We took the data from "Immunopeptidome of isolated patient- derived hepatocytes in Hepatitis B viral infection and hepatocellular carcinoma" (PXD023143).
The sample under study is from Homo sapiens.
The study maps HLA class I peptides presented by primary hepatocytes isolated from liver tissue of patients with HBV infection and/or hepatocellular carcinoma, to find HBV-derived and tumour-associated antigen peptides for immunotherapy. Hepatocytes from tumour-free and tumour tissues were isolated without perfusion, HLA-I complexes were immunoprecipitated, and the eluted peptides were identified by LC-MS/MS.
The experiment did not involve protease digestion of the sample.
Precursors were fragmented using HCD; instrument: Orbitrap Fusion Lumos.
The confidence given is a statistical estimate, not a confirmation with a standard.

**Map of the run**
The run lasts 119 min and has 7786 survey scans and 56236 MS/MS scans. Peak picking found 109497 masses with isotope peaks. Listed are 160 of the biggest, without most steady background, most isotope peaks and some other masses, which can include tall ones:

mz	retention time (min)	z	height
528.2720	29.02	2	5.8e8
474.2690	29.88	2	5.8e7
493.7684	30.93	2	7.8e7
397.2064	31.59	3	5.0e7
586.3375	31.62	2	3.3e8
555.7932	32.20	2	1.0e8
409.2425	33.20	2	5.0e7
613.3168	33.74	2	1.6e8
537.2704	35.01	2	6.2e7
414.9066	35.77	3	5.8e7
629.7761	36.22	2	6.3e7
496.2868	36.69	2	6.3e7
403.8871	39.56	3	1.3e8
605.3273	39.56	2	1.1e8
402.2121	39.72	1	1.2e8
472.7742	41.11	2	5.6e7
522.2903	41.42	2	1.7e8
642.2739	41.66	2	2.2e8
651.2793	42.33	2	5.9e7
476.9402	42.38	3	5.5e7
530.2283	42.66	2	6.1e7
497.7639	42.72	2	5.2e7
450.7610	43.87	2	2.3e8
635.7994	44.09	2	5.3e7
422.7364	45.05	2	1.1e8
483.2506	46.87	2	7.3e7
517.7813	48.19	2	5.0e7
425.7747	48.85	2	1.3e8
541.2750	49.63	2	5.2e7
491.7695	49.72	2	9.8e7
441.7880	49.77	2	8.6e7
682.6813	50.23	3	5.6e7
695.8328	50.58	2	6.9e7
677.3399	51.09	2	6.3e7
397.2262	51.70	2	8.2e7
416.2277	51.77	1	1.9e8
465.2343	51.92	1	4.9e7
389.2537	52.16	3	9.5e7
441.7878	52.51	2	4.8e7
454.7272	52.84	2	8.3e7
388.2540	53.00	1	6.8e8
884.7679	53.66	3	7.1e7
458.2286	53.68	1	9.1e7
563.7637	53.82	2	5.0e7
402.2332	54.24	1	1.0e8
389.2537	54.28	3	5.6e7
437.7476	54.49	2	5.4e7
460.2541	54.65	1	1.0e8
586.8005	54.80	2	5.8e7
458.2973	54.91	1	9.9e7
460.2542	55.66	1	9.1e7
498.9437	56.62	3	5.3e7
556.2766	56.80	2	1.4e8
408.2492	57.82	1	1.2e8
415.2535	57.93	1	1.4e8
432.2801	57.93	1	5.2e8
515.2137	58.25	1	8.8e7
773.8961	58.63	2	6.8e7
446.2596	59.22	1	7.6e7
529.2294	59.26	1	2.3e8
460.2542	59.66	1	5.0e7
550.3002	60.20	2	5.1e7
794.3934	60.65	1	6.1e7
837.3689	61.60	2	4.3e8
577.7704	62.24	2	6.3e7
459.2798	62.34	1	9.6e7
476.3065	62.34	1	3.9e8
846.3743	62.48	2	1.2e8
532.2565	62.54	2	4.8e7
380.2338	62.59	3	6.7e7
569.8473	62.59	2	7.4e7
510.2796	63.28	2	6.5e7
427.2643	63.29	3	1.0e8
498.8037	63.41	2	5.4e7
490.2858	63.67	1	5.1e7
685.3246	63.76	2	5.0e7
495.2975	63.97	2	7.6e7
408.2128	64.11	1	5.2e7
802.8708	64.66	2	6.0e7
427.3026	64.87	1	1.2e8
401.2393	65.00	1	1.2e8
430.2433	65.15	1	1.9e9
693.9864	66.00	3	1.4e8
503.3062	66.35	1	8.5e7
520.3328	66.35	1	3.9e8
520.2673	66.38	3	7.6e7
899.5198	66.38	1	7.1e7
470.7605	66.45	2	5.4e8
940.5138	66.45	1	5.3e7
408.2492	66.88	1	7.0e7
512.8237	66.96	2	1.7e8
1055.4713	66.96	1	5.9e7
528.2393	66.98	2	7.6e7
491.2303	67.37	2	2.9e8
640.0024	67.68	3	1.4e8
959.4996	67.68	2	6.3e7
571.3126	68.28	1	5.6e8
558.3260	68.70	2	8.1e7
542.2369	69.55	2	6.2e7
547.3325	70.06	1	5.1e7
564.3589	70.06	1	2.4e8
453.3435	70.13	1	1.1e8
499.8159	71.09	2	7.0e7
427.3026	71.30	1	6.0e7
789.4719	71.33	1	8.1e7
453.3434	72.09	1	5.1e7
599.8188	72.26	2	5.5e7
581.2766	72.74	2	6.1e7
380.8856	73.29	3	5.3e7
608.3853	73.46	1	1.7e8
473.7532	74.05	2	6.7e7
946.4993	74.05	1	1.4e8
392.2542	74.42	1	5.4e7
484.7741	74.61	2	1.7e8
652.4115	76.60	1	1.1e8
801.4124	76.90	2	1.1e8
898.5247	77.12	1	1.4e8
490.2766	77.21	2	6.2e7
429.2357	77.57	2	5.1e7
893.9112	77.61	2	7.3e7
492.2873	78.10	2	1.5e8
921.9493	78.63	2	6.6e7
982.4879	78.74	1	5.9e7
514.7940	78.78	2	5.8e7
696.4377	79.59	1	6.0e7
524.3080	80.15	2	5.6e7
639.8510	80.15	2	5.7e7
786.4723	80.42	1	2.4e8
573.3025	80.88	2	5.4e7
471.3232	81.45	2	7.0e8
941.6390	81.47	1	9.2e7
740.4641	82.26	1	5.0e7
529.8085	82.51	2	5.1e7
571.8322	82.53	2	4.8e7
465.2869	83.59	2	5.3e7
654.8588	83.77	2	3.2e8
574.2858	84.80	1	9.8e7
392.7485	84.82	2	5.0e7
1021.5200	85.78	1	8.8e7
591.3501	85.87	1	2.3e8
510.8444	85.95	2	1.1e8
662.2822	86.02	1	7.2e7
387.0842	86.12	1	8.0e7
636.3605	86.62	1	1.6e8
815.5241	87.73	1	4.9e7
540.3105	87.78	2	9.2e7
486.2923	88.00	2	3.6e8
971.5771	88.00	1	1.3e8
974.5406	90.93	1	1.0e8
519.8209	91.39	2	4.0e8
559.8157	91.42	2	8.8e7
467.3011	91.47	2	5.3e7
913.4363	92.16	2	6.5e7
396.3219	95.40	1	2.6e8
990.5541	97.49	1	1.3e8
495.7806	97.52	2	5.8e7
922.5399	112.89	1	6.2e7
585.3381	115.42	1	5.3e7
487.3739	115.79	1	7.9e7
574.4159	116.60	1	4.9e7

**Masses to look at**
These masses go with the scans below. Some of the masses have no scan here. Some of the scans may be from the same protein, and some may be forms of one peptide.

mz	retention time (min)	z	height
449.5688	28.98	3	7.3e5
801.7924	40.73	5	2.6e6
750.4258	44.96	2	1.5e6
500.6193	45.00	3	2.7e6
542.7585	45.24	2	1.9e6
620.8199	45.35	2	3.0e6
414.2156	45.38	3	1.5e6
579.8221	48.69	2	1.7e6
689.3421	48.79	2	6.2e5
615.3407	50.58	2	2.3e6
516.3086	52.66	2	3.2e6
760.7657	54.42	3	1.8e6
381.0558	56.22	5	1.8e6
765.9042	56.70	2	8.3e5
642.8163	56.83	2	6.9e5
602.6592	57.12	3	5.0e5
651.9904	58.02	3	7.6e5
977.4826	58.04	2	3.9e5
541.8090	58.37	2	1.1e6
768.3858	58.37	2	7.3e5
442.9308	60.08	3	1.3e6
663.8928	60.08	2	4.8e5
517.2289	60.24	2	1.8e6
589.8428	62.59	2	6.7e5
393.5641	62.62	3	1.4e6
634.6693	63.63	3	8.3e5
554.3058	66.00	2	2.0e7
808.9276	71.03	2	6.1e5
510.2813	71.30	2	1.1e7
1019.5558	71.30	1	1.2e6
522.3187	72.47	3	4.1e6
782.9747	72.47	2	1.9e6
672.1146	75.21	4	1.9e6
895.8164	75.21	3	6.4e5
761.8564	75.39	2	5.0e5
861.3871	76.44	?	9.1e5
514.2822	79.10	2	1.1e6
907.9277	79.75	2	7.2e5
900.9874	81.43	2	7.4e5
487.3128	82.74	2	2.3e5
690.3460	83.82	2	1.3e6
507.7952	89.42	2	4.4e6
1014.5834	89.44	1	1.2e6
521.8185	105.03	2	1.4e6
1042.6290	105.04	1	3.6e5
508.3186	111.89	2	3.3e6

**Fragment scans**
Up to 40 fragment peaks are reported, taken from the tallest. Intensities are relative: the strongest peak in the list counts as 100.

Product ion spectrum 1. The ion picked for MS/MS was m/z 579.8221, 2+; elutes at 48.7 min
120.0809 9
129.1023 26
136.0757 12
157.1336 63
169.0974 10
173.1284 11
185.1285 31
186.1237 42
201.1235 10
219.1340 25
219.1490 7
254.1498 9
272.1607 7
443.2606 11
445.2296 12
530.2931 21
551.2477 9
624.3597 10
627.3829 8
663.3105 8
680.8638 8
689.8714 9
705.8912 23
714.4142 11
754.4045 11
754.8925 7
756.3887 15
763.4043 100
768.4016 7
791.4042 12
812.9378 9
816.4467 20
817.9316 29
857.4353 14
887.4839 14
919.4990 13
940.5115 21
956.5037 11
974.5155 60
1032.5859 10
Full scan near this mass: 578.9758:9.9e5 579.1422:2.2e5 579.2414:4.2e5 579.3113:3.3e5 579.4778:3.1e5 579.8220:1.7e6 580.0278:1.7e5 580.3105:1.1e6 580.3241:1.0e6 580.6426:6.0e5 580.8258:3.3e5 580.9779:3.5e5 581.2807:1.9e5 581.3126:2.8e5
Best hit: ALSAGKVSPETV (99%)
Peak annotations: 157.1336 a2, 185.1285 b2, 186.1237 int(GK), 201.1235 y2-H2O, 219.1340 y2, 254.1498 b3-H2O, 272.1607 b3, 445.2296 y4, 627.3829 b7, 714.4142 b8, 816.4467 y8, 887.4839 y9, 940.5115 b10, 956.5037 y10-H2O, 974.5155 y10

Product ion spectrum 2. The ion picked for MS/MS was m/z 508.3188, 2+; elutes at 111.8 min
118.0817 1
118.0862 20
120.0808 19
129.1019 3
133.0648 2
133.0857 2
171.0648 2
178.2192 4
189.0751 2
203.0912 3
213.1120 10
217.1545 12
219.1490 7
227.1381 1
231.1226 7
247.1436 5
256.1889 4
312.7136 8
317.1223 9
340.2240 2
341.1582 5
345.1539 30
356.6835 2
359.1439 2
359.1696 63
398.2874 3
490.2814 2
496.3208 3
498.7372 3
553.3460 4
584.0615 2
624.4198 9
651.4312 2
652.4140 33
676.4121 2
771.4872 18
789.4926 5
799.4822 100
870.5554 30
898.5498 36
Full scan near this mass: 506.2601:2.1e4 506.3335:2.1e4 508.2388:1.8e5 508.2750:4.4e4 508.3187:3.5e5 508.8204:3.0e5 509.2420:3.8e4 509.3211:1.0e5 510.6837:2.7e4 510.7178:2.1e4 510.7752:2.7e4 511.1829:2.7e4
Best hit: [Acetyl]-ALLRGVFVV (99%)
Peak annotations: 118.0862 y1, 120.0808 F immonium, 217.1545 y2, 219.1490 int(VF-CO), 227.1381 b2, 247.1436 int(VF), 340.2240 b3, 496.3208 b4, 553.3460 b5, 624.4198 a6, 652.4140 b6, 676.4121 y6, 771.4872 a7, 789.4926 y7, 799.4822 b7, 870.5554 a8, 898.5498 b8

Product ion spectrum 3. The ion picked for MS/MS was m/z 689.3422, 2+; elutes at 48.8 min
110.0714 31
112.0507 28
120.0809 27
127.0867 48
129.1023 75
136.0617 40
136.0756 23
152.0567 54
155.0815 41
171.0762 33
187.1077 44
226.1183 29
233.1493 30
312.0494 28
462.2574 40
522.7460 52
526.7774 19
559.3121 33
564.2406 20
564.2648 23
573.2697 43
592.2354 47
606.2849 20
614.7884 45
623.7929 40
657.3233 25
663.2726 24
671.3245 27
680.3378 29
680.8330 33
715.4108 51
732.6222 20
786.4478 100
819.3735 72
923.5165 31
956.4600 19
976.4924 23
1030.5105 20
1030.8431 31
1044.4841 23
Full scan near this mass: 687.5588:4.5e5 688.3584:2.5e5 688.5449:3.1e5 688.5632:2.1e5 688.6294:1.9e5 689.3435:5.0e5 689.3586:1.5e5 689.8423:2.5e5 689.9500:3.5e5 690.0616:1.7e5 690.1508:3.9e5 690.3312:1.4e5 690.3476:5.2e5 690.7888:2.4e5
Best hit: [Gln->pyro-Glu]-QVDEHARPQTTL (99%)
Peak annotations: 110.0714 H immonium, 226.1183 int(PQ), 233.1493 y2, 462.2574 y4, 522.7460 b9 2+, 526.7774 y9 2+, 559.3121 y5, 564.2406 a5, 564.2648 b10-H2O 2+, 573.2697 b10 2+, 592.2354 b5, 614.7884 b11-H2O 2+, 623.7929 b11 2+, 663.2726 b6, 680.3378 precursor-H2O 2+, 680.8330 precursor-NH3 2+, 715.4108 y6, 786.4478 y7, 819.3735 b7, 1044.4841 b9

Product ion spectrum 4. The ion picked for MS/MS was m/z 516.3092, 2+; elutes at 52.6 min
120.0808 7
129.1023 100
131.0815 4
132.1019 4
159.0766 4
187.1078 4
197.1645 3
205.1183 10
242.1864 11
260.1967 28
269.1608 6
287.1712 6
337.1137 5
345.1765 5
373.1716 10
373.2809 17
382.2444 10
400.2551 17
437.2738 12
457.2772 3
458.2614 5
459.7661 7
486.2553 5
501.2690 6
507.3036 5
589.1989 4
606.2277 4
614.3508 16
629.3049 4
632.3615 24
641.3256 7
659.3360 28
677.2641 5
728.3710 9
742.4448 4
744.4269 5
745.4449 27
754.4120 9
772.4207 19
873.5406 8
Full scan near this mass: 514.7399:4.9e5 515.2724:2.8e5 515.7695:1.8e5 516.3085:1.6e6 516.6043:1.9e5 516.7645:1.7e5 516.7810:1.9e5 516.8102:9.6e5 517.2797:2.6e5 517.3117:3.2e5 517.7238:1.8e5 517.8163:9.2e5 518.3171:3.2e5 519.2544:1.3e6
Best hit: GTKLGSDIKL (99%)
Peak annotations: 131.0815 a2, 132.1019 y1, 159.0766 b2, 242.1864 y2-H2O, 260.1967 y2, 269.1608 b3-H2O, 287.1712 b3, 373.1716 int(LGSD), 373.2809 y3, 382.2444 b4-H2O, 400.2551 b4, 437.2738 y8 2+, 457.2772 b5, 507.3036 precursor-H2O 2+, 614.3508 y6-H2O, 632.3615 y6, 641.3256 b7-H2O, 659.3360 b7, 744.4269 a8, 745.4449 y7, 754.4120 b8-H2O, 772.4207 b8, 873.5406 y8

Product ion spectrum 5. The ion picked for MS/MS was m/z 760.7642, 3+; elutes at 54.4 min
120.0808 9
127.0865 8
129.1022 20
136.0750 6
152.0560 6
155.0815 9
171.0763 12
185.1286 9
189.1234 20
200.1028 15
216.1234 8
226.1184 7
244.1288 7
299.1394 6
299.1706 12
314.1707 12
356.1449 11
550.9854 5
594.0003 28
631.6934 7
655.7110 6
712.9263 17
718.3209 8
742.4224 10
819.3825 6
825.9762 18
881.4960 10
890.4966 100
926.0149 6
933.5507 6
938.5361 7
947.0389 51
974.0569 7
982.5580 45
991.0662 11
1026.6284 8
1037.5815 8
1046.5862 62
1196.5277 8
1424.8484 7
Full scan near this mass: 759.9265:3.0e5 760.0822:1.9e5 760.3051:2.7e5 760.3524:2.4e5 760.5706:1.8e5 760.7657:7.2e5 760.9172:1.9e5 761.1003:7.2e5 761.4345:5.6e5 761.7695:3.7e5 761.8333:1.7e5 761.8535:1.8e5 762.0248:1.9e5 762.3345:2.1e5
Best hit: unidentified

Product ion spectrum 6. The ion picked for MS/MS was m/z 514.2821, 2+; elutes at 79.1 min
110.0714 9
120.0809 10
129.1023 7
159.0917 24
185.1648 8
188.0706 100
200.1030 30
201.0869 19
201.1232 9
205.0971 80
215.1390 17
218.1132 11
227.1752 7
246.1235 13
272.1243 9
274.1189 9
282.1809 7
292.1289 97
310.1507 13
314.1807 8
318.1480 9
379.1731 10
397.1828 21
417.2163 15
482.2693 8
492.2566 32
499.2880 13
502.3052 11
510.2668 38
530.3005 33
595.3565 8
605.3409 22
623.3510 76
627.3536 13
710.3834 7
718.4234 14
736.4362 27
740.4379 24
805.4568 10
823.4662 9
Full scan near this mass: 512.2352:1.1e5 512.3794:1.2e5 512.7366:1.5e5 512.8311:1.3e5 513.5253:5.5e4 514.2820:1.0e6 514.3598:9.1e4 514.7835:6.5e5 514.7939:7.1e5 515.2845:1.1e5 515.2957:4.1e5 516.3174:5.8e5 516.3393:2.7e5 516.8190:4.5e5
Best hit: TAHSILISW (99%)
Peak annotations: 110.0714 H immonium, 159.0917 W immonium, 201.1232 int(SI), 205.0971 y1, 227.1752 int(IL), 274.1189 y2-H2O, 292.1289 y2, 310.1507 b3, 379.1731 b4-H2O, 397.1828 b4, 482.2693 a5, 492.2566 b5-H2O, 510.2668 b5, 595.3565 a6, 605.3409 b6-H2O, 623.3510 b6, 736.4362 b7, 805.4568 b8-H2O, 823.4662 b8

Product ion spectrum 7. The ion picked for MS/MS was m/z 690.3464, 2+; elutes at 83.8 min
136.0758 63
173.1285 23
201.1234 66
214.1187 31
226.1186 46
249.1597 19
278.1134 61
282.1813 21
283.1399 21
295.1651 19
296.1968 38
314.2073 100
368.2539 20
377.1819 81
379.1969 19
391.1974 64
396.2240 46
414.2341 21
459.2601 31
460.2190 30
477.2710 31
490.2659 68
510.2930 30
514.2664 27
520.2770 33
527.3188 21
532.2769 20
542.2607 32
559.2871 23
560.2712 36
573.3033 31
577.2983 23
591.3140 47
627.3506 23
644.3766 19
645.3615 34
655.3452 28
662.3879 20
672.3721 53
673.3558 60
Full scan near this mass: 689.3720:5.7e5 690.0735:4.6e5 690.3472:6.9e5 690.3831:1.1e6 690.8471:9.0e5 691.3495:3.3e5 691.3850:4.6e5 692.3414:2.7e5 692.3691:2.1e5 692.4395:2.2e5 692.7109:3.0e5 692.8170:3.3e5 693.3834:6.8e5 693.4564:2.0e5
Best hit: VEVNEAFAPQYL (90%)
Peak annotations: 136.0758 Y immonium, 201.1234 a2, 295.1651 y2, 520.2770 y4, 591.3140 y5

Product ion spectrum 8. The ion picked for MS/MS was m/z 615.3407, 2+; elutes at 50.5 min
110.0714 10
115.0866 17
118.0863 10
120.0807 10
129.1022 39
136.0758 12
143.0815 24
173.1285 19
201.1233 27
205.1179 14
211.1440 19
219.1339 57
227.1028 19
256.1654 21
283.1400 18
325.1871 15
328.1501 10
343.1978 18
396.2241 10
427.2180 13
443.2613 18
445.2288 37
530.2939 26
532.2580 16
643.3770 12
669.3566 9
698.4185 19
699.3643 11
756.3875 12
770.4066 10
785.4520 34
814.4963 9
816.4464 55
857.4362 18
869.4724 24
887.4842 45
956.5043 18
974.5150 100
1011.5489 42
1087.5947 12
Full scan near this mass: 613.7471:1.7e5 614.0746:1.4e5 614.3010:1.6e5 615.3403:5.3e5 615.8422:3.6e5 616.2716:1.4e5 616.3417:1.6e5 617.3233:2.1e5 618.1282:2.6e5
Relative to scan 1, the neutral mass is about 71.04 Da heavier. Recurring here: that scan's y2, y4, y8, y9 and y10. Moved by the same mass: scan 1's b2 to 256.1654 (b3 here), b3 to 343.1978 (b4 here), b7 to 698.4185 (b8 here), b8 to 785.4520 (b9 here), b10 to 1011.5489 (b11 here).
Best hit: AALSAGKVSPETV (99%)
Peak annotations: 115.0866 a2, 118.0863 y1, 143.0815 b2, 201.1233 y2-H2O, 219.1339 y2, 227.1028 int(PE), 256.1654 b3, 325.1871 b4-H2O, 328.1501 int(PET), 343.1978 b4, 396.2241 b5-H2O, 427.2180 y4-H2O, 445.2288 y4, 532.2580 y5, 698.4185 b8, 785.4520 b9, 816.4464 y8, 869.4724 y9-H2O, 887.4842 y9, 956.5043 y10-H2O, 974.5150 y10, 1011.5489 b11, 1087.5947 y11

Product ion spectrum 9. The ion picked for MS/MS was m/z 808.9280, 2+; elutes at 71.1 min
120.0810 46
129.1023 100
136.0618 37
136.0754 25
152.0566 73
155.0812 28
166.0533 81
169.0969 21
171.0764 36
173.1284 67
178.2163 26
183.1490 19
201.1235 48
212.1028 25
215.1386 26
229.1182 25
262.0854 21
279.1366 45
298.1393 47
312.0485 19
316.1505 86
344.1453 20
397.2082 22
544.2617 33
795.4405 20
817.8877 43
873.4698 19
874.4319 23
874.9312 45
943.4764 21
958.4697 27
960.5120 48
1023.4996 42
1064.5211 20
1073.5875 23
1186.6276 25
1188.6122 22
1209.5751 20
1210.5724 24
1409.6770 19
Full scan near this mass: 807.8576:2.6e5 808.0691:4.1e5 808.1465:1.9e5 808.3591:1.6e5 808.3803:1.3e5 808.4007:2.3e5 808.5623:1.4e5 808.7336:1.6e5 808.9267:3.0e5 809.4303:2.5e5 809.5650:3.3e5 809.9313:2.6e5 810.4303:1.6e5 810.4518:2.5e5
Best hit: SLDLDISKTNVNGGAI (90%)
Peak annotations: 173.1284 a2, 201.1235 b2, 298.1393 b3-H2O, 316.1505 b3, 344.1453 int(DLD), 544.2617 b5, 873.4698 y9, 943.4764 y10-NH3, 960.5120 y10, 1073.5875 y11, 1186.6276 b11, 1188.6122 y12

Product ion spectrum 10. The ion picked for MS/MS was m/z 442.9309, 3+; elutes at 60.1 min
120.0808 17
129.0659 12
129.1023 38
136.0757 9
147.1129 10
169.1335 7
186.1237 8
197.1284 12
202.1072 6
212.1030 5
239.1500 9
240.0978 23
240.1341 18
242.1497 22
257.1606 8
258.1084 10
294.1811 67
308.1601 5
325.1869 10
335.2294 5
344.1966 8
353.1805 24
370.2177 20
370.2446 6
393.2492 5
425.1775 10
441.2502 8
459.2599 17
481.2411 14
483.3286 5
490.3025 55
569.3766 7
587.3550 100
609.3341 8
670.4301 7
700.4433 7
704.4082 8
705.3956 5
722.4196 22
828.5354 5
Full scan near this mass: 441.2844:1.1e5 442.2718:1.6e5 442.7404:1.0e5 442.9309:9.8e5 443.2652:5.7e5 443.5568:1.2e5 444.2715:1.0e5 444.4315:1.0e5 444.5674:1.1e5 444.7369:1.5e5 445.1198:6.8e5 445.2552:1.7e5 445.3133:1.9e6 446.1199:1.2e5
Best hit: EQLQKLPPVFK (99%)
Peak annotations: 120.0808 F immonium, 129.1023 y1-H2O, 147.1129 y1, 197.1284 y3 2+, 240.0978 b2-H2O, 242.1497 int(QL), 257.1606 int(QK), 258.1084 b2, 294.1811 y2, 344.1966 int(PVF), 353.1805 b3-H2O, 370.2446 int(LQK), 393.2492 y3, 441.2502 int(PPVF), 459.2599 b8-NH3 2+, 481.2411 b4-H2O, 483.3286 int(LQKL), 490.3025 y4, 587.3550 y5, 609.3341 b5-H2O, 700.4433 y6, 722.4196 b6-H2O, 828.5354 y7

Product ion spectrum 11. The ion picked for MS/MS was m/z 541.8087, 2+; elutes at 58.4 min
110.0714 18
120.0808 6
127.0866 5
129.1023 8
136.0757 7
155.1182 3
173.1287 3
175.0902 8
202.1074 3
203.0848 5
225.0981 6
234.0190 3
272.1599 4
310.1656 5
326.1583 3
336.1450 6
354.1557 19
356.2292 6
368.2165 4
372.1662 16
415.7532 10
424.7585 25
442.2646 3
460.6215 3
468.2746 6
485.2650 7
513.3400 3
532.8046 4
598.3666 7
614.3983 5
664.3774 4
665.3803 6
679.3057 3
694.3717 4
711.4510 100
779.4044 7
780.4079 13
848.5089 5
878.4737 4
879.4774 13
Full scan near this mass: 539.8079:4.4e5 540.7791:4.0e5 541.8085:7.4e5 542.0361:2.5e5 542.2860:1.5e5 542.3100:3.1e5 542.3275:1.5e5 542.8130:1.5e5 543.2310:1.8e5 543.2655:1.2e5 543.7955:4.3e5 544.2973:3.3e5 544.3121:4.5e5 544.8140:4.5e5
Best hit: FSHPNVIRL (99%)
Peak annotations: 110.0714 H immonium, 120.0808 F immonium, 225.0981 int(SH), 354.1557 b3-H2O, 356.2292 y6 2+, 372.1662 b3, 424.7585 y7 2+, 468.2746 y8 2+, 532.8046 precursor-H2O 2+, 614.3983 y5, 711.4510 y6, 848.5089 y7

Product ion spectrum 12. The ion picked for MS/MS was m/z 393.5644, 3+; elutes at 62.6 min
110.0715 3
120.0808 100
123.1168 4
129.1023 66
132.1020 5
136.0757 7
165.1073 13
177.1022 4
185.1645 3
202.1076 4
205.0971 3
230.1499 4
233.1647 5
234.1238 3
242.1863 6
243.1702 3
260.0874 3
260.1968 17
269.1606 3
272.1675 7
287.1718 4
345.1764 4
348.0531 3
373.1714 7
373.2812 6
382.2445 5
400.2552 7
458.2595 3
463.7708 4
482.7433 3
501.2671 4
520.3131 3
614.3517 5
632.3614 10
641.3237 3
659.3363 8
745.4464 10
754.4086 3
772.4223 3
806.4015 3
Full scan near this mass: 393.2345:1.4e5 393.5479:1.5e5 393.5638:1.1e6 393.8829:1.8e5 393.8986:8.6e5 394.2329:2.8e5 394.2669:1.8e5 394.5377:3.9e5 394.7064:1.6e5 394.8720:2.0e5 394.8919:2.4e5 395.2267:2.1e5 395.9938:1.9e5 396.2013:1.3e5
Against scan 4, the neutral mass is about 147.07 Da heavier. The peaks in common include scan 4's y1, y2, y3, y6 and y7. Shifted by that mass: scan 4's b7 to 806.4015 (b8 here).
Best hit: FGTKLGSDIKL (99%)
Peak annotations: 120.0808 F immonium, 132.1020 y1, 177.1022 a2, 205.0971 b2, 230.1499 int(TK), 242.1863 y2-H2O, 243.1702 y2-NH3, 260.0874 int(GSD), 260.1968 y2, 269.1606 int(GTK-H2O), 287.1718 int(GTK), 373.1714 int(LGSD), 373.2812 y3, 400.2552 int(GTKL), 614.3517 y6-H2O, 632.3614 y6, 745.4464 y7, 806.4015 b8

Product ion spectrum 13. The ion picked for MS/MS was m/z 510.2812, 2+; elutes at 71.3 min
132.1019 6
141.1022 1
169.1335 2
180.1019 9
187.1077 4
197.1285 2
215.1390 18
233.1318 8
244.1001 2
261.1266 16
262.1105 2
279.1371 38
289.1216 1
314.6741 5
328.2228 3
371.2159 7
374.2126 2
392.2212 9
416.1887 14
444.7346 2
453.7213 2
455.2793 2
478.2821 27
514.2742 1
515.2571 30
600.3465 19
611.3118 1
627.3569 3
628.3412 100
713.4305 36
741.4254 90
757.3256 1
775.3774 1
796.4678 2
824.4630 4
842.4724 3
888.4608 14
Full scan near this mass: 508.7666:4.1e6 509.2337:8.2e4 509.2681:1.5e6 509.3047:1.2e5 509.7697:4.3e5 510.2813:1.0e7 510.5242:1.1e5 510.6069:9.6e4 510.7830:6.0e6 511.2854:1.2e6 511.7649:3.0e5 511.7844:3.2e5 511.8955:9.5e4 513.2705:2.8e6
Best hit: RGSDVIIM[Oxidation]L (99%)
Peak annotations: 132.1019 y1, 215.1390 y2-CH4SO, 261.1266 y2-H2O, 279.1371 y2, 314.6741 b6 2+, 328.2228 y3-CH4SO, 371.2159 b7 2+, 374.2126 y3-H2O, 392.2212 y3, 416.1887 b4, 444.7346 b8 2+, 478.2821 precursor-CH4SO 2+, 515.2571 b5, 600.3465 a6, 611.3118 b6-NH3, 628.3412 b6, 713.4305 a7, 741.4254 b7, 824.4630 b8-CH4SO, 888.4608 b8

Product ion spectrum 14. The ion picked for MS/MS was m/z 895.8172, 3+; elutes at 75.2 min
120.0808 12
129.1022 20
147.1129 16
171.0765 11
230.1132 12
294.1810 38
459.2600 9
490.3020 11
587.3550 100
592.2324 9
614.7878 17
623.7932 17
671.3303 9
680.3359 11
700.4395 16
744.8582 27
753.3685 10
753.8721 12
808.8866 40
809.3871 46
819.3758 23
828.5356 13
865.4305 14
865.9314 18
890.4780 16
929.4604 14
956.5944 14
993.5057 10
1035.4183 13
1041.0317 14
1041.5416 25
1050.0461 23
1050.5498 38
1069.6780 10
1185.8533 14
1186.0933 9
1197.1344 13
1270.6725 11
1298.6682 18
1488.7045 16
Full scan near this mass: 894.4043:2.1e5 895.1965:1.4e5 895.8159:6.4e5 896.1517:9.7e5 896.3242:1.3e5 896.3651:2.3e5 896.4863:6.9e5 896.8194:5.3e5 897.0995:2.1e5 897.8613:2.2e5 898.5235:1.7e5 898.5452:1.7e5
Compared with scan 3, the neutral mass is about 1307.76 Da heavier. Shared peaks include scan 3's b5, b7 and b11 2+.
Best hit: [Gln->pyro-Glu]-QVDEHARPQTTLEQLQKLPPVFK (99%)
Peak annotations: 120.0808 F immonium, 129.1022 y1-H2O, 147.1129 y1, 230.1132 int(QT), 294.1810 y2, 490.3020 y4, 587.3550 y5, 592.2324 b5, 614.7878 b11-H2O 2+, 623.7932 b11 2+, 671.3303 b12-H2O 2+, 680.3359 b12 2+, 700.4395 y6, 744.8582 b13 2+, 808.8866 b14 2+, 809.3871 b14 2+ iso1, 819.3758 b7, 828.5356 y7, 865.4305 b15 2+, 865.9314 b15 2+ iso1, 929.4604 b16 2+, 956.5944 y8, 993.5057 b17 2+, 1041.5416 b18-NH3 2+, 1050.0461 b18 2+, 1050.5498 b18 2+ iso1, 1069.6780 y9, 1488.7045 b13

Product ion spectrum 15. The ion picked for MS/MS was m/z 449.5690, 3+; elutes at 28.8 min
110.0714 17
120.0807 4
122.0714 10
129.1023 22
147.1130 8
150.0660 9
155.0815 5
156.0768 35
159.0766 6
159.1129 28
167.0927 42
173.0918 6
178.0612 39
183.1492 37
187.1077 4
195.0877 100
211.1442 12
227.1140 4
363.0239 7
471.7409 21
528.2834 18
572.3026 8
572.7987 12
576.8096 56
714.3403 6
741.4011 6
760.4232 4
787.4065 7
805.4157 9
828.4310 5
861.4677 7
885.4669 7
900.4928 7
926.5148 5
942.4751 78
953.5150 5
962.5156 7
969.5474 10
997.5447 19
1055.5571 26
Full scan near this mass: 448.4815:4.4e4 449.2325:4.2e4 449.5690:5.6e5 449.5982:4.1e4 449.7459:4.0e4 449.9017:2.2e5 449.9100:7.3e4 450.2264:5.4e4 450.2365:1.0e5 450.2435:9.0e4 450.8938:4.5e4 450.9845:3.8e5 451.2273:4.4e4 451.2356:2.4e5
Best hit: GHPLGGSGSRITAH (99%)
Peak annotations: 110.0714 H immonium, 155.0815 int(TA-H2O), 156.0768 y1, 167.0927 a2, 173.0918 int(TA), 183.1492 int(PL-CO), 195.0877 b2, 211.1442 int(PL), 227.1140 y2, 471.7409 y10 2+, 528.2834 y11 2+, 576.8096 y12 2+, 741.4011 y7, 828.4310 y8, 942.4751 y10, 1055.5571 y11

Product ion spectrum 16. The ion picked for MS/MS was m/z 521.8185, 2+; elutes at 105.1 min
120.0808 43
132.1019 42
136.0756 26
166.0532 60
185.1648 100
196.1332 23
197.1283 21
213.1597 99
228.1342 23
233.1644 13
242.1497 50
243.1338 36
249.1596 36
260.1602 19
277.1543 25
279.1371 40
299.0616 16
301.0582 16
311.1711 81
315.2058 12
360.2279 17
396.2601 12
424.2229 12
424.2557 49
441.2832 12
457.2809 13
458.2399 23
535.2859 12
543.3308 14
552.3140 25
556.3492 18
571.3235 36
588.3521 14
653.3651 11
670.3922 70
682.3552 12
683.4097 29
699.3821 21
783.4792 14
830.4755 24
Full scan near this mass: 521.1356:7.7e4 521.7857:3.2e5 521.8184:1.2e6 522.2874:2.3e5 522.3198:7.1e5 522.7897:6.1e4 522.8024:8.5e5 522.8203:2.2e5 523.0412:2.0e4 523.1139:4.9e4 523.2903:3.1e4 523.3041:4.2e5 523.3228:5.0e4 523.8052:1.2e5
Best hit: VLFPVNLQL (99%)
Peak annotations: 120.0808 F immonium, 132.1019 y1, 185.1648 a2, 197.1283 int(PV), 213.1597 b2, 228.1342 int(NL), 242.1497 y2-H2O, 243.1338 y2-NH3, 260.1602 y2, 311.1711 int(PVN), 360.2279 b3, 424.2557 int(PVNL), 457.2809 b4, 458.2399 int(FPVN), 552.3140 int(PVNLQ), 556.3492 b5, 653.3651 b6-NH3, 670.3922 b6, 683.4097 y6, 783.4792 b7, 830.4755 y7

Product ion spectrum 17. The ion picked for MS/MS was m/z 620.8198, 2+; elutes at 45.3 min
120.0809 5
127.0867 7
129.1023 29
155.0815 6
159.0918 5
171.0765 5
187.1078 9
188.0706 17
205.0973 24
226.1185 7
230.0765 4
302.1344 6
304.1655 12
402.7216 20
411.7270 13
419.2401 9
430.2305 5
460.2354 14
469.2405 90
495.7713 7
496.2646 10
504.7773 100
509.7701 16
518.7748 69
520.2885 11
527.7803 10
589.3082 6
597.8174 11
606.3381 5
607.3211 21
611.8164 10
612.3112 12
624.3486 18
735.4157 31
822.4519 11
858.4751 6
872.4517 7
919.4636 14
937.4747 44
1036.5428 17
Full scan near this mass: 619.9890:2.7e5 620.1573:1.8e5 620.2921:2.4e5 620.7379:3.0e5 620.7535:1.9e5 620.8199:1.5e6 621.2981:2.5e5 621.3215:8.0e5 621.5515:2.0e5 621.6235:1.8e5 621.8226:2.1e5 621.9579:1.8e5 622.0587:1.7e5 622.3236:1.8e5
Best hit: RVYTSKSDVW (99%)
Peak annotations: 159.0918 W immonium, 205.0973 y1, 302.1344 int(SDV), 304.1655 y2, 402.7216 b7-H2O 2+, 411.7270 b7 2+, 419.2401 b3, 430.2305 int(KSDV), 460.2354 b8-H2O 2+, 469.2405 b8 2+, 509.7701 b9-H2O 2+, 518.7748 b9 2+, 520.2885 b4, 589.3082 b5-H2O, 607.3211 b5, 611.8164 precursor-H2O 2+, 612.3112 precursor-NH3 2+, 735.4157 b6, 822.4519 b7, 919.4636 b8-H2O, 937.4747 b8, 1036.5428 b9

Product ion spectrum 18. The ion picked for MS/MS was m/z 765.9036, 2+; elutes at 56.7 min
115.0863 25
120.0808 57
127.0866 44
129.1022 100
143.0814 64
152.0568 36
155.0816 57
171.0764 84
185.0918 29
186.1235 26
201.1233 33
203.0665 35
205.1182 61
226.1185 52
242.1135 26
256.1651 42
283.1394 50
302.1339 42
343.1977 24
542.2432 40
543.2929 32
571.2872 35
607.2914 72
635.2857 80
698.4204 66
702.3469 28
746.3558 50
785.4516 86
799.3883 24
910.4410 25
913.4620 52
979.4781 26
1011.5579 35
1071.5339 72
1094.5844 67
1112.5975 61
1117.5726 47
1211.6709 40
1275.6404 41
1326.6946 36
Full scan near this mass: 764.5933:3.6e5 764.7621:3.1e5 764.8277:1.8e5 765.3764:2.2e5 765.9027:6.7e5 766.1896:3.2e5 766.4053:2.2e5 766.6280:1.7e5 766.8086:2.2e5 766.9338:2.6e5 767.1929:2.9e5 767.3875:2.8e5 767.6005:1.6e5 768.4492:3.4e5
Compared with scan 8, the neutral mass is about 301.13 Da heavier. The peaks in common include scan 8's b2, b3, b4, b8 and b9. Shifted by that mass: scan 8's y4 to 746.3558 (y7 here), y8 to 1117.5726 (y11 here), y10 to 1275.6404 (y13 here).
Best hit: AALSAGKVSPETVDSV (99%)
Peak annotations: 115.0863 a2, 143.0814 b2, 185.0918 int(SP), 186.1235 int(GK), 201.1233 int(LS), 203.0665 int(DS), 205.1182 y2, 256.1651 b3, 302.1339 y3-H2O, 343.1977 b4, 542.2432 int(PETVD), 698.4204 b8, 746.3558 y7, 785.4516 b9, 1094.5844 b12-H2O, 1112.5975 b12, 1117.5726 y11, 1211.6709 b13, 1275.6404 y13, 1326.6946 b14

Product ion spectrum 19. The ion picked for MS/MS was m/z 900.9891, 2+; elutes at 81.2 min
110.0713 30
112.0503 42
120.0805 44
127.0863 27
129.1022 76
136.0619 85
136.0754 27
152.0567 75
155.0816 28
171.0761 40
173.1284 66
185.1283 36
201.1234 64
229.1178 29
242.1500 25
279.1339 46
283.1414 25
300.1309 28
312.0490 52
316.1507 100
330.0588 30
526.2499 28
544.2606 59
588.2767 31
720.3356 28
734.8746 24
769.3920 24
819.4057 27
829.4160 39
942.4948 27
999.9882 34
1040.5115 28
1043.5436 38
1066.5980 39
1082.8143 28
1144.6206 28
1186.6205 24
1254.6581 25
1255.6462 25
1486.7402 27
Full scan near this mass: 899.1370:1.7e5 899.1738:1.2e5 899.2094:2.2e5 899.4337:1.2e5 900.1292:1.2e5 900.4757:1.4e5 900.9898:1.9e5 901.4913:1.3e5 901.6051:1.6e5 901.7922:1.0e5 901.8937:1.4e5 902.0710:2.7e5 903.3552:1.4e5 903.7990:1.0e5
Against scan 9, the neutral mass is about 184.12 Da heavier. Recurring here: scan 9's b2, b3, b5 and b11. Shifted by that mass: scan 9's y10 to 1144.6206 (y12 here).
Best hit: SLDLDISKTNVNGGAIAL (90%)
Peak annotations: 173.1284 a2, 185.1283 y2-H2O, 201.1234 b2, 242.1500 int(GAI), 300.1309 int(NGGA), 316.1507 b3, 526.2499 b5-H2O, 544.2606 b5, 734.8746 b15-NH3 2+, 1144.6206 y12, 1186.6205 b11

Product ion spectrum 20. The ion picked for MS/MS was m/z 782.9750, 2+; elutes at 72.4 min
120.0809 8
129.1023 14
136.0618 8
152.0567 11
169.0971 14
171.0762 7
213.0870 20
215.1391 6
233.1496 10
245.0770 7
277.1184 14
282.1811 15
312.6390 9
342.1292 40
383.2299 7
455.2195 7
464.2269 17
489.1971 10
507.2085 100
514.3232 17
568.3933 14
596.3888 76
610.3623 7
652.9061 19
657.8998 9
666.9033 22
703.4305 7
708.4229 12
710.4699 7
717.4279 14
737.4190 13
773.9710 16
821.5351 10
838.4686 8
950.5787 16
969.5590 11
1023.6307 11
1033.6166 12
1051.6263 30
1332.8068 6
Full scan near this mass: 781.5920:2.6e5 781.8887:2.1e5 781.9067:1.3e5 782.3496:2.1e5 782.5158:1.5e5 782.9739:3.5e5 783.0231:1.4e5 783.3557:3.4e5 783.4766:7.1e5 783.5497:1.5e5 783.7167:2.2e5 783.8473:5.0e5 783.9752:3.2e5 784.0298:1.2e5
Best hit: GLRVGIPKETPALTI (99%)
Peak annotations: 169.0971 int(PA), 215.1391 y2-H2O, 233.1496 y2, 282.1811 int(PAL), 383.2299 int(TPAL), 514.3232 y5, 568.3933 a6, 596.3888 b6, 610.3623 b12 2+, 657.8998 b13-H2O 2+, 666.9033 b13 2+, 708.4229 b14-H2O 2+, 717.4279 b14 2+, 773.9710 precursor-H2O 2+, 821.5351 b8, 950.5787 b9, 969.5590 y9, 1023.6307 a10, 1033.6166 b10-H2O, 1051.6263 b10, 1332.8068 b13

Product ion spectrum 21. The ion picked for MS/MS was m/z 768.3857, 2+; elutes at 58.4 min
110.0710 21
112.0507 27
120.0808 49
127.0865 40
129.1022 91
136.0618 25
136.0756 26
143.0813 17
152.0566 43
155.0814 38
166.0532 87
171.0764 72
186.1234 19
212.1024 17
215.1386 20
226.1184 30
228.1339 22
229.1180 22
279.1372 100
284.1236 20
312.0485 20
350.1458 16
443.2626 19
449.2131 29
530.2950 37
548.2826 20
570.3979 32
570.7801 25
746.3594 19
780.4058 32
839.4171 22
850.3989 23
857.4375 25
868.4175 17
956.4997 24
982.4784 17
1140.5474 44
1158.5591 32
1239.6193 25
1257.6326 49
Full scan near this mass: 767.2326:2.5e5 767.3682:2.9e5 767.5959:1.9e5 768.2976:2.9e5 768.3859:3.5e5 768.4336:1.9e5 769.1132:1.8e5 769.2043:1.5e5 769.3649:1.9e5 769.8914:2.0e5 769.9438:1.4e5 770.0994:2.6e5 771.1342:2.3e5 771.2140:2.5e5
Best hit: SAGKVSPETVDSVIM[Oxidation] (99%)
Peak annotations: 166.0532 y1, 215.1386 y2-CH4SO, 279.1372 y2, 443.2626 b5, 530.2950 b6, 570.7801 b12-H2O 2+, 839.4171 b9-H2O, 857.4375 b9, 956.4997 b10, 1140.5474 b12-H2O, 1158.5591 b12, 1239.6193 b13-H2O, 1257.6326 b13

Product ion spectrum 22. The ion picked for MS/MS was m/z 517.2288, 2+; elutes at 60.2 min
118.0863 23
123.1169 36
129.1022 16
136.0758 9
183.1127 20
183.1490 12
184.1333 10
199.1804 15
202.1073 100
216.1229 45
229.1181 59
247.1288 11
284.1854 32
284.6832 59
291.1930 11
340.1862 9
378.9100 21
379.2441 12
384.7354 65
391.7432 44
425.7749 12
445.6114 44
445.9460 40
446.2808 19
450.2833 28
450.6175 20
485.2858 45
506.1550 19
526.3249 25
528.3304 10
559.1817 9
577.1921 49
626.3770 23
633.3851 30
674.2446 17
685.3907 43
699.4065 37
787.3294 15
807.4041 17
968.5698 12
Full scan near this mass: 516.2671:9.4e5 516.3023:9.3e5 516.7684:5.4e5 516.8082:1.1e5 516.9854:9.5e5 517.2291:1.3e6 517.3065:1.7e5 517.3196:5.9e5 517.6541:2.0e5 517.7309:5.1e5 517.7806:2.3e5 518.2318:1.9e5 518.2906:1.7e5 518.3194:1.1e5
Best hit: NDEM[Oxidation]APIEV (99%)
Peak annotations: 118.0863 y1, 229.1181 y2-H2O, 247.1288 y2, 506.1550 b4, 559.1817 b5-H2O, 577.1921 b5, 674.2446 b6, 787.3294 b7

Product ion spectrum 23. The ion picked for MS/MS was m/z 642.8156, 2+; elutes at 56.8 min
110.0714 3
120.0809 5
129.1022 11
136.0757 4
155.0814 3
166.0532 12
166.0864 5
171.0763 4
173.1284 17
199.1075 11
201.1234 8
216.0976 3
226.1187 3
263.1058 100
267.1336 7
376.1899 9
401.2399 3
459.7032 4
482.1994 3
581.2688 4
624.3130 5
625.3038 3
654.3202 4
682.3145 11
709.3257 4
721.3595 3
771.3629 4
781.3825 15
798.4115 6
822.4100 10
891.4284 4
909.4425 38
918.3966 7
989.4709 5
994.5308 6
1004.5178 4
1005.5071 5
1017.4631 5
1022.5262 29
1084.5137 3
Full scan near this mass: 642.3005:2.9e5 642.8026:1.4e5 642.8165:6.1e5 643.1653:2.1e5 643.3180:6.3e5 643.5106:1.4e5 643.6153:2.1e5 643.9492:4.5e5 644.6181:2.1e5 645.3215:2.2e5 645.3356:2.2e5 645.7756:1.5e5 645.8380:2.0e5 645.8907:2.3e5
Best hit: SLTDQHVQLPM[Oxidation] (99%)
Peak annotations: 110.0714 H immonium, 166.0532 y1, 173.1284 a2, 199.1075 y2-CH4SO, 201.1234 b2, 263.1058 y2, 376.1899 y3, 482.1994 int(TDQH), 654.3202 a6, 682.3145 b6, 781.3825 b7, 891.4284 b8-H2O, 909.4425 b8, 994.5308 a9, 1004.5178 b9-H2O, 1005.5071 b9-NH3, 1022.5262 b9, 1084.5137 y9

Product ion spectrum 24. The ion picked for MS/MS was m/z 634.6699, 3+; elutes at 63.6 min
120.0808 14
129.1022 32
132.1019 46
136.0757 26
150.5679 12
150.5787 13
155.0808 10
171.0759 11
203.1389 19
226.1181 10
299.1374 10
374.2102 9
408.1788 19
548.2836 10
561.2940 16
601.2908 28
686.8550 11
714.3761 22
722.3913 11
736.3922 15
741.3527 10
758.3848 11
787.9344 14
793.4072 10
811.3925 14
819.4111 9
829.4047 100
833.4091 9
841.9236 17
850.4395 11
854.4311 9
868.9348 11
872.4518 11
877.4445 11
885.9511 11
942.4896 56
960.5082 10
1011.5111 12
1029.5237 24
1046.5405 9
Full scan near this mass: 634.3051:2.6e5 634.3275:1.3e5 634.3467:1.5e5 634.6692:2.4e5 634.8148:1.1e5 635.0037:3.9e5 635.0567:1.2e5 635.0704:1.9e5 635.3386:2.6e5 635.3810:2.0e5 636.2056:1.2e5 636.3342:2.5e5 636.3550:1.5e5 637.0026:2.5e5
Compared with scan 9, the neutral mass is about 285.15 Da heavier. The peaks in common include scan 9's y10. Moved by the same mass: scan 9's b3 to 601.2908 (b5 here), b5 to 829.4047 (b7 here).
Best hit: ERSLDLDISKTNVNGGAI (99%)
Peak annotations: 132.1019 y1, 203.1389 y2, 601.2908 b5, 686.8550 b12 2+, 714.3761 b6, 736.3922 b13 2+, 793.4072 b14 2+, 811.3925 b7-H2O, 829.4047 b7, 841.9236 b16-NH3 2+, 850.4395 b16 2+, 877.4445 b17-NH3 2+, 885.9511 b17 2+, 942.4896 b8, 960.5082 y10, 1011.5111 b9-H2O, 1029.5237 b9

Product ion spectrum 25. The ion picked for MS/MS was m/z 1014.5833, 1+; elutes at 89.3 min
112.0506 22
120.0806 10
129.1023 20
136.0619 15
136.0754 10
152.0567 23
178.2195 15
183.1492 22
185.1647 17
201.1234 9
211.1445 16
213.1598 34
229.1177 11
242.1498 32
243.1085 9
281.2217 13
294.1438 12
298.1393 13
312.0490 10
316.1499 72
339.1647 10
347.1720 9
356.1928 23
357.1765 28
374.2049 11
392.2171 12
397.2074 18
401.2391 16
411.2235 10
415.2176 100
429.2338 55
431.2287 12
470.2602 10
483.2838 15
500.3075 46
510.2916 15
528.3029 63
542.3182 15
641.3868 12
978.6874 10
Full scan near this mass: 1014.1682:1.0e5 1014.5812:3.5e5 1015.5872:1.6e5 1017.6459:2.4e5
Best hit: VLSDIIQNL (95%)
Peak annotations: 185.1647 a2, 213.1598 b2, 298.1393 int(LSD-H2O), 316.1499 int(LSD), 356.1928 y3-H2O, 374.2049 y3, 397.2074 b4-H2O, 415.2176 b4, 429.2338 int(LSDI), 470.2602 y4-NH3, 500.3075 a5, 510.2916 b5-H2O, 528.3029 b5, 641.3868 b6

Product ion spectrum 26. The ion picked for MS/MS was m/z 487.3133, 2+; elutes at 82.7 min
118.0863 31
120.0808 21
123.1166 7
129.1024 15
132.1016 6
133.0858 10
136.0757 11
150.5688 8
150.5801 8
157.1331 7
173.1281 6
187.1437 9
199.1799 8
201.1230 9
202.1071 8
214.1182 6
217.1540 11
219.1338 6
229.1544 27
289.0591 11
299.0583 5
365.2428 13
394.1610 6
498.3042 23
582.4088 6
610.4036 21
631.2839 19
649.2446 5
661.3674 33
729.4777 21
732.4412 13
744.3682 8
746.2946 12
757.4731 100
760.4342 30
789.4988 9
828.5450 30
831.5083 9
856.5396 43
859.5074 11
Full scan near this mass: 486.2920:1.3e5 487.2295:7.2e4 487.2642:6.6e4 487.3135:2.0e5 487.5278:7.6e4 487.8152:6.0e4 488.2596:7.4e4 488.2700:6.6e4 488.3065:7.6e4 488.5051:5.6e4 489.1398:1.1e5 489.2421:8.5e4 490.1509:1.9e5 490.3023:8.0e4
Relative to scan 2, the neutral mass is about 42.01 Da lighter. Recurring here: scan 2's y1, y2 and y7. Shifted by that mass: that scan's b6 to 610.4036, b7 to 757.4731, b8 to 856.5396.
Best hit: ALLRGVFVV (98%)
Peak annotations: 118.0863 y1, 120.0808 F immonium, 157.1331 a2, 217.1540 y2, 582.4088 a6, 610.4036 b6, 729.4777 a7, 757.4731 b7, 789.4988 y7, 828.5450 a8, 856.5396 b8

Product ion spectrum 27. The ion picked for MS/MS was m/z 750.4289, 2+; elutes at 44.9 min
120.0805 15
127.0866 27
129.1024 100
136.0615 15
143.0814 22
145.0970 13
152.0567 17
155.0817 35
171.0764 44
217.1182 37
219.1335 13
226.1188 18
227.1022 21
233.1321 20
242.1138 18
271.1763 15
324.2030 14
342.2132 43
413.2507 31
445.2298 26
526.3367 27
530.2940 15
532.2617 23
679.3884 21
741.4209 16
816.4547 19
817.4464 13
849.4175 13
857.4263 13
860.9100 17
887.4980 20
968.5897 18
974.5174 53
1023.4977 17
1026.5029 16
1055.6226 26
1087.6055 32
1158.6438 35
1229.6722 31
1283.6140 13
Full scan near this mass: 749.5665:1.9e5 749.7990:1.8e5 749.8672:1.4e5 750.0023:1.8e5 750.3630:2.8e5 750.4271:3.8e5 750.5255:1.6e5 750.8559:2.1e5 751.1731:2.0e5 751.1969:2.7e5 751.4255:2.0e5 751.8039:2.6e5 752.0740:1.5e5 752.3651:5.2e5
Relative to scan 8, the neutral mass is about 270.18 Da heavier. Shared peaks include that scan's b2, y2, y4, y5, y8, y10 and y11. Shifted by that mass: scan 8's b3 to 526.3367 (b6 here), b8 to 968.5897 (b11 here), b9 to 1055.6226 (b12 here).
Best hit: AAKAALSAGKVSPETV (99%)
Peak annotations: 143.0814 b2, 219.1335 y2, 227.1022 int(PE), 271.1763 b3, 324.2030 b4-H2O, 342.2132 b4, 413.2507 b5, 445.2298 y4, 526.3367 b6, 532.2617 y5, 679.3884 y14 2+, 741.4209 b9, 816.4547 y8, 968.5897 b11, 974.5174 y10, 1055.6226 b12, 1087.6055 y11, 1158.6438 y12, 1229.6722 y13

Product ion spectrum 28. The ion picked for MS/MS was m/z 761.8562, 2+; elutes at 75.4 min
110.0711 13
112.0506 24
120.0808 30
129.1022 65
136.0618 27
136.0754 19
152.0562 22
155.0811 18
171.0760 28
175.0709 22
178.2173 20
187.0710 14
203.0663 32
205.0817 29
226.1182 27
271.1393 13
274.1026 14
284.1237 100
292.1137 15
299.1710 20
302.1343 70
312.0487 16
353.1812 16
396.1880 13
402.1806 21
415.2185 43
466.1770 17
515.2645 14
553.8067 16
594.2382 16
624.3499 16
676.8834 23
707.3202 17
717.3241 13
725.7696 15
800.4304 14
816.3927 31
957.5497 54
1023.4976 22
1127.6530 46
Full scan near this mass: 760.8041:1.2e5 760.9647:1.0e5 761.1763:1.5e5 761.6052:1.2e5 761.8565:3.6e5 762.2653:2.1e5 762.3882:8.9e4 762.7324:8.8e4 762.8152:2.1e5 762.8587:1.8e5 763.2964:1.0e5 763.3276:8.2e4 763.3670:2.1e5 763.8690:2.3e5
Best hit: DSVIMGNVLQSSSDA (99%)
Peak annotations: 175.0709 a2, 187.0710 y2-H2O, 203.0663 b2, 205.0817 y2, 271.1393 int(GNV), 274.1026 y3-H2O, 284.1237 b3-H2O, 292.1137 y3, 302.1343 b3, 402.1806 int(MGNV), 415.2185 b4, 466.1770 y5, 594.2382 y6, 707.3202 y7, 717.3241 b7, 816.3927 b8

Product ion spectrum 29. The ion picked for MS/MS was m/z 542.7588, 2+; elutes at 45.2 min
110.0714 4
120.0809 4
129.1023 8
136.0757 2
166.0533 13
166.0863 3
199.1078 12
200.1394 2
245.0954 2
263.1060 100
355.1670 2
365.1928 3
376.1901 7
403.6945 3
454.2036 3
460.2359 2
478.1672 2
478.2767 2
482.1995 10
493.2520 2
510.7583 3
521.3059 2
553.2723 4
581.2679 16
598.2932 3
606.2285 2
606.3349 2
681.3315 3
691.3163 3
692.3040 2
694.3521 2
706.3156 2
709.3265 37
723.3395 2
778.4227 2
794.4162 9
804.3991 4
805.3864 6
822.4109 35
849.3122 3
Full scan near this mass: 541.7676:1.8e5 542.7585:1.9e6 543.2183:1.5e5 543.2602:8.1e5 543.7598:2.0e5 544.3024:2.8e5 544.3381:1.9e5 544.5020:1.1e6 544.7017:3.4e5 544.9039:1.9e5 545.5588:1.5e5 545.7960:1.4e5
Relative to scan 23, this peptide measures about 200.11 Da lighter. Shared peaks include scan 23's y1, y2 and y3. Moved by the same mass: scan 23's b6 to 482.1995 (b4 here), b7 to 581.2679 (b5 here), b8 to 709.3265 (b6 here), b9 to 822.4109 (b7 here).
Best hit: TDQHVQLPM[Oxidation] (99%)
Peak annotations: 110.0714 H immonium, 166.0533 y1, 199.1078 y2-CH4SO, 245.0954 y2-H2O, 263.1060 y2, 355.1670 b6 2+, 365.1928 int(QHV), 376.1901 y3, 454.2036 a4, 460.2359 b8 2+, 478.2767 int(HVQL), 482.1995 b4, 493.2520 int(QHVQ), 510.7583 precursor-CH4SO 2+, 553.2723 a5, 581.2679 b5, 681.3315 a6, 691.3163 b6-H2O, 692.3040 b6-NH3, 709.3265 b6, 794.4162 a7, 804.3991 b7-H2O, 805.3864 b7-NH3, 822.4109 b7

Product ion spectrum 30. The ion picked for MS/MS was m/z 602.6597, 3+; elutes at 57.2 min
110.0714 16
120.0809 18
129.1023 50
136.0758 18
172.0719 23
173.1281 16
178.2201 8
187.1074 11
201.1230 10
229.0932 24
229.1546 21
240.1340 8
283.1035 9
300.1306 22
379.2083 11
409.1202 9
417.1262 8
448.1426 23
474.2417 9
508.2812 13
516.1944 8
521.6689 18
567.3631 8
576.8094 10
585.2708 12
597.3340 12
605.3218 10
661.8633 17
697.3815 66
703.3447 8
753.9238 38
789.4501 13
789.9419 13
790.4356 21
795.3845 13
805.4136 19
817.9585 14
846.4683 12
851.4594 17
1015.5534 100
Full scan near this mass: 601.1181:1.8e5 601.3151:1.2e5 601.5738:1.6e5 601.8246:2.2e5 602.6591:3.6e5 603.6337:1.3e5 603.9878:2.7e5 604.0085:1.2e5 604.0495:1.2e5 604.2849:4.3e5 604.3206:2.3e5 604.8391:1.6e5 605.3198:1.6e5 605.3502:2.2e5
Best hit: NGGAIALGHPLGGSGSRITA (99%)
Peak annotations: 110.0714 H immonium, 172.0719 b2, 229.0932 b3, 283.1035 b4-NH3, 300.1306 b4, 379.2083 int(ALGH), 508.2812 y11 2+, 576.8094 y12 2+, 597.3340 b7, 605.3218 y13 2+, 661.8633 y14 2+, 697.3815 y15 2+, 753.9238 y16 2+, 789.4501 y17 2+, 805.4136 y9, 817.9585 y18 2+, 846.4683 y19 2+, 1015.5534 y11

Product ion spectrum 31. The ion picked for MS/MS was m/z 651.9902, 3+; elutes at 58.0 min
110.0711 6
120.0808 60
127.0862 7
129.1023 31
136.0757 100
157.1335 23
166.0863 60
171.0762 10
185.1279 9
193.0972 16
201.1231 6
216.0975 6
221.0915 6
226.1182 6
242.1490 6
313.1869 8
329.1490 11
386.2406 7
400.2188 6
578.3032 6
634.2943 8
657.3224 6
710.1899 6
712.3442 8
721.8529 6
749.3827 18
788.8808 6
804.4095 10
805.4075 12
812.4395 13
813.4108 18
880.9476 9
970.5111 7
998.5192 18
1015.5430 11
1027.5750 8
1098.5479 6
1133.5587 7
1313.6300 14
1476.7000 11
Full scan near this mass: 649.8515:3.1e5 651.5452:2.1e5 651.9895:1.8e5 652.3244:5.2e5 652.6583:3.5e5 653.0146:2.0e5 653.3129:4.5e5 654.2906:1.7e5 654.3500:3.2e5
Best hit: ALQSQQRWKAANDAGYF (99%)
Peak annotations: 120.0808 F immonium, 136.0757 Y immonium, 157.1335 a2, 166.0863 y1, 185.1279 b2, 193.0972 int(GY-CO), 216.0975 int(QS), 221.0915 int(GY), 242.1490 int(LQ), 313.1869 b3, 329.1490 y2, 400.2188 b4, 749.3827 b13 2+, 804.4095 b15-H2O 2+, 812.4395 b7, 813.4108 b15 2+, 998.5192 b8

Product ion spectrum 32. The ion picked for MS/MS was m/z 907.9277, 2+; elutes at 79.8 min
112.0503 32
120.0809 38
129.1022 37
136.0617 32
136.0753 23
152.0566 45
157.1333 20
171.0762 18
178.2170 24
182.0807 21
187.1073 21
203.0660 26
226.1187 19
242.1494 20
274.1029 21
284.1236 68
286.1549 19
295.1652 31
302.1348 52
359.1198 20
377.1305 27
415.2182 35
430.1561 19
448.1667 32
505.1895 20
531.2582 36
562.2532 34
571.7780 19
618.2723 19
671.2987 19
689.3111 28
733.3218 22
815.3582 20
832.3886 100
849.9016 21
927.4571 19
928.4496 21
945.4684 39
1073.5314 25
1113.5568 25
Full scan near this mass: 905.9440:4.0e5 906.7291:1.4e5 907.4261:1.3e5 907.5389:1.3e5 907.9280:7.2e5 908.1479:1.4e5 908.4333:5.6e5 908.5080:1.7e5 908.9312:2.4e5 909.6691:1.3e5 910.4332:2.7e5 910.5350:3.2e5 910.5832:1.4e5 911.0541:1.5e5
Relative to scan 28, this peptide measures about 292.14 Da heavier. Recurring here: that scan's b2, b3 and b4.
Best hit: DSVIM[Oxidation]GNVLQSSSDAIY (99%)
Peak annotations: 136.0753 Y immonium, 182.0807 y1, 187.1073 int(SV), 203.0660 b2, 242.1494 int(LQ), 274.1029 int(SDA), 284.1236 b3-H2O, 295.1652 y2, 302.1348 b3, 377.1305 int(SSSD), 415.2182 b4, 562.2532 b5, 733.3218 b7, 815.3582 b8-NH3, 832.3886 b8, 927.4571 b9-H2O, 928.4496 b9-NH3, 945.4684 b9, 1073.5314 b10

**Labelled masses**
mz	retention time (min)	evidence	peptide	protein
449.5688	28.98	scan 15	GHPLGGSGSRITAH	ACAA2
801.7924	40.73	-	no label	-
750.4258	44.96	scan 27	AAKAALSAGKVSPETV	ACAA2
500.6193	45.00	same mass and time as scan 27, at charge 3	AAKAALSAGKVSPETV	ACAA2
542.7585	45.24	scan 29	TDQHVQLPM[Oxidation]	ACAA2
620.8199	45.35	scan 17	RVYTSKSDVW	MERTK (or a close relative)
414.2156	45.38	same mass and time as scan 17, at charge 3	RVYTSKSDVW	MERTK (or a close relative)
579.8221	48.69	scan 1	ALSAGKVSPETV	ACAA2
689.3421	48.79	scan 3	[Gln->pyro-Glu]-QVDEHARPQTTL	ACAA2
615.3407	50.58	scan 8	AALSAGKVSPETV	ACAA2
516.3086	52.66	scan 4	GTKLGSDIKL	ACAA2
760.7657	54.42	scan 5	no label	-
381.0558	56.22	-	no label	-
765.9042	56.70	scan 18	AALSAGKVSPETVDSV	ACAA2
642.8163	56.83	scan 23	SLTDQHVQLPM[Oxidation]	ACAA2
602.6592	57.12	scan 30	NGGAIALGHPLGGSGSRITA	ACAA2
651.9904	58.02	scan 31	ALQSQQRWKAANDAGYF	ACAA2
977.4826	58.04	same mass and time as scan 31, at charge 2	ALQSQQRWKAANDAGYF	ACAA2
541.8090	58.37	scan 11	FSHPNVIRL	MERTK
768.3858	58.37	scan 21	SAGKVSPETVDSVIM[Oxidation]	ACAA2
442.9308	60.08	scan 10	EQLQKLPPVFK	ACAA2
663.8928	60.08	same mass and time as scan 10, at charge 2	EQLQKLPPVFK	ACAA2
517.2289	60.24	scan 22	NDEM[Oxidation]APIEV	ACAA2
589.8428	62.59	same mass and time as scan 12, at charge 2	FGTKLGSDIKL	ACAA2
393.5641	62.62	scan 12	FGTKLGSDIKL	ACAA2
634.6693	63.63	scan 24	ERSLDLDISKTNVNGGAI	ACAA2
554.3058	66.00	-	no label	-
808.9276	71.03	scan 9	SLDLDISKTNVNGGAI	ACAA2
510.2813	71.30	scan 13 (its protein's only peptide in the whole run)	RGSDVIIM[Oxidation]L	RAB6A (or a close relative) (rests on one peptide)
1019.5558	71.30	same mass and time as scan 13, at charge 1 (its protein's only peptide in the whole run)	RGSDVIIM[Oxidation]L	RAB6A (or a close relative) (rests on one peptide)
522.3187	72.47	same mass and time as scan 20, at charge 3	GLRVGIPKETPALTI	ACAA2
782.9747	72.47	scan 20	GLRVGIPKETPALTI	ACAA2
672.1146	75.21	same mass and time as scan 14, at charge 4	[Gln->pyro-Glu]-QVDEHARPQTTLEQLQKLPPVFK	ACAA2
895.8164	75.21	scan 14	[Gln->pyro-Glu]-QVDEHARPQTTLEQLQKLPPVFK	ACAA2
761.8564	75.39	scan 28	DSVIMGNVLQSSSDA	ACAA2
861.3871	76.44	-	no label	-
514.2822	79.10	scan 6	TAHSILISW	MERTK
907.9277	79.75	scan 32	DSVIM[Oxidation]GNVLQSSSDAIY	ACAA2
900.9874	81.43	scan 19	SLDLDISKTNVNGGAIAL	ACAA2
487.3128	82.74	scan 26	ALLRGVFVV	ACAA2
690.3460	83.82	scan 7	VEVNEAFAPQYL	ACAA2
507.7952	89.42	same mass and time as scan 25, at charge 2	VLSDIIQNL	NCKAP1L
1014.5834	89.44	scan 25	VLSDIIQNL	NCKAP1L
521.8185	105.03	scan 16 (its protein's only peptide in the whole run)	VLFPVNLQL	CR1 (rests on one peptide)
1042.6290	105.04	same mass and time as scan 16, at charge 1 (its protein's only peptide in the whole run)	VLFPVNLQL	CR1 (rests on one peptide)
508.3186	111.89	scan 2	[Acetyl]-ALLRGVFVV	ACAA2

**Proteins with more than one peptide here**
- Scans 1, 2, 3, 4, 7, 8, 9, 10, 12, 14, 15, 18, 19, 20, 21, 22, 23, 24, 26, 27, 28, 29, 30, 31 and 32: 24 peptides of 3-ketoacyl-CoA thiolase, mitochondrial (ACAA2, P42765). These scans cover residues 2-10, 36-68, 74-88, 134-144, 151-161, 183-208, 218-240, 317-328 and 331-364 of its 397 residues.
- Scans 6, 11 and 17: 3 peptides of Tyrosine-protein kinase Mer (MERTK, Q12866). These scans cover residues 296-304, 644-652 and 775-784 of its 999 residues. 1 of the peptides could also come from a close relative.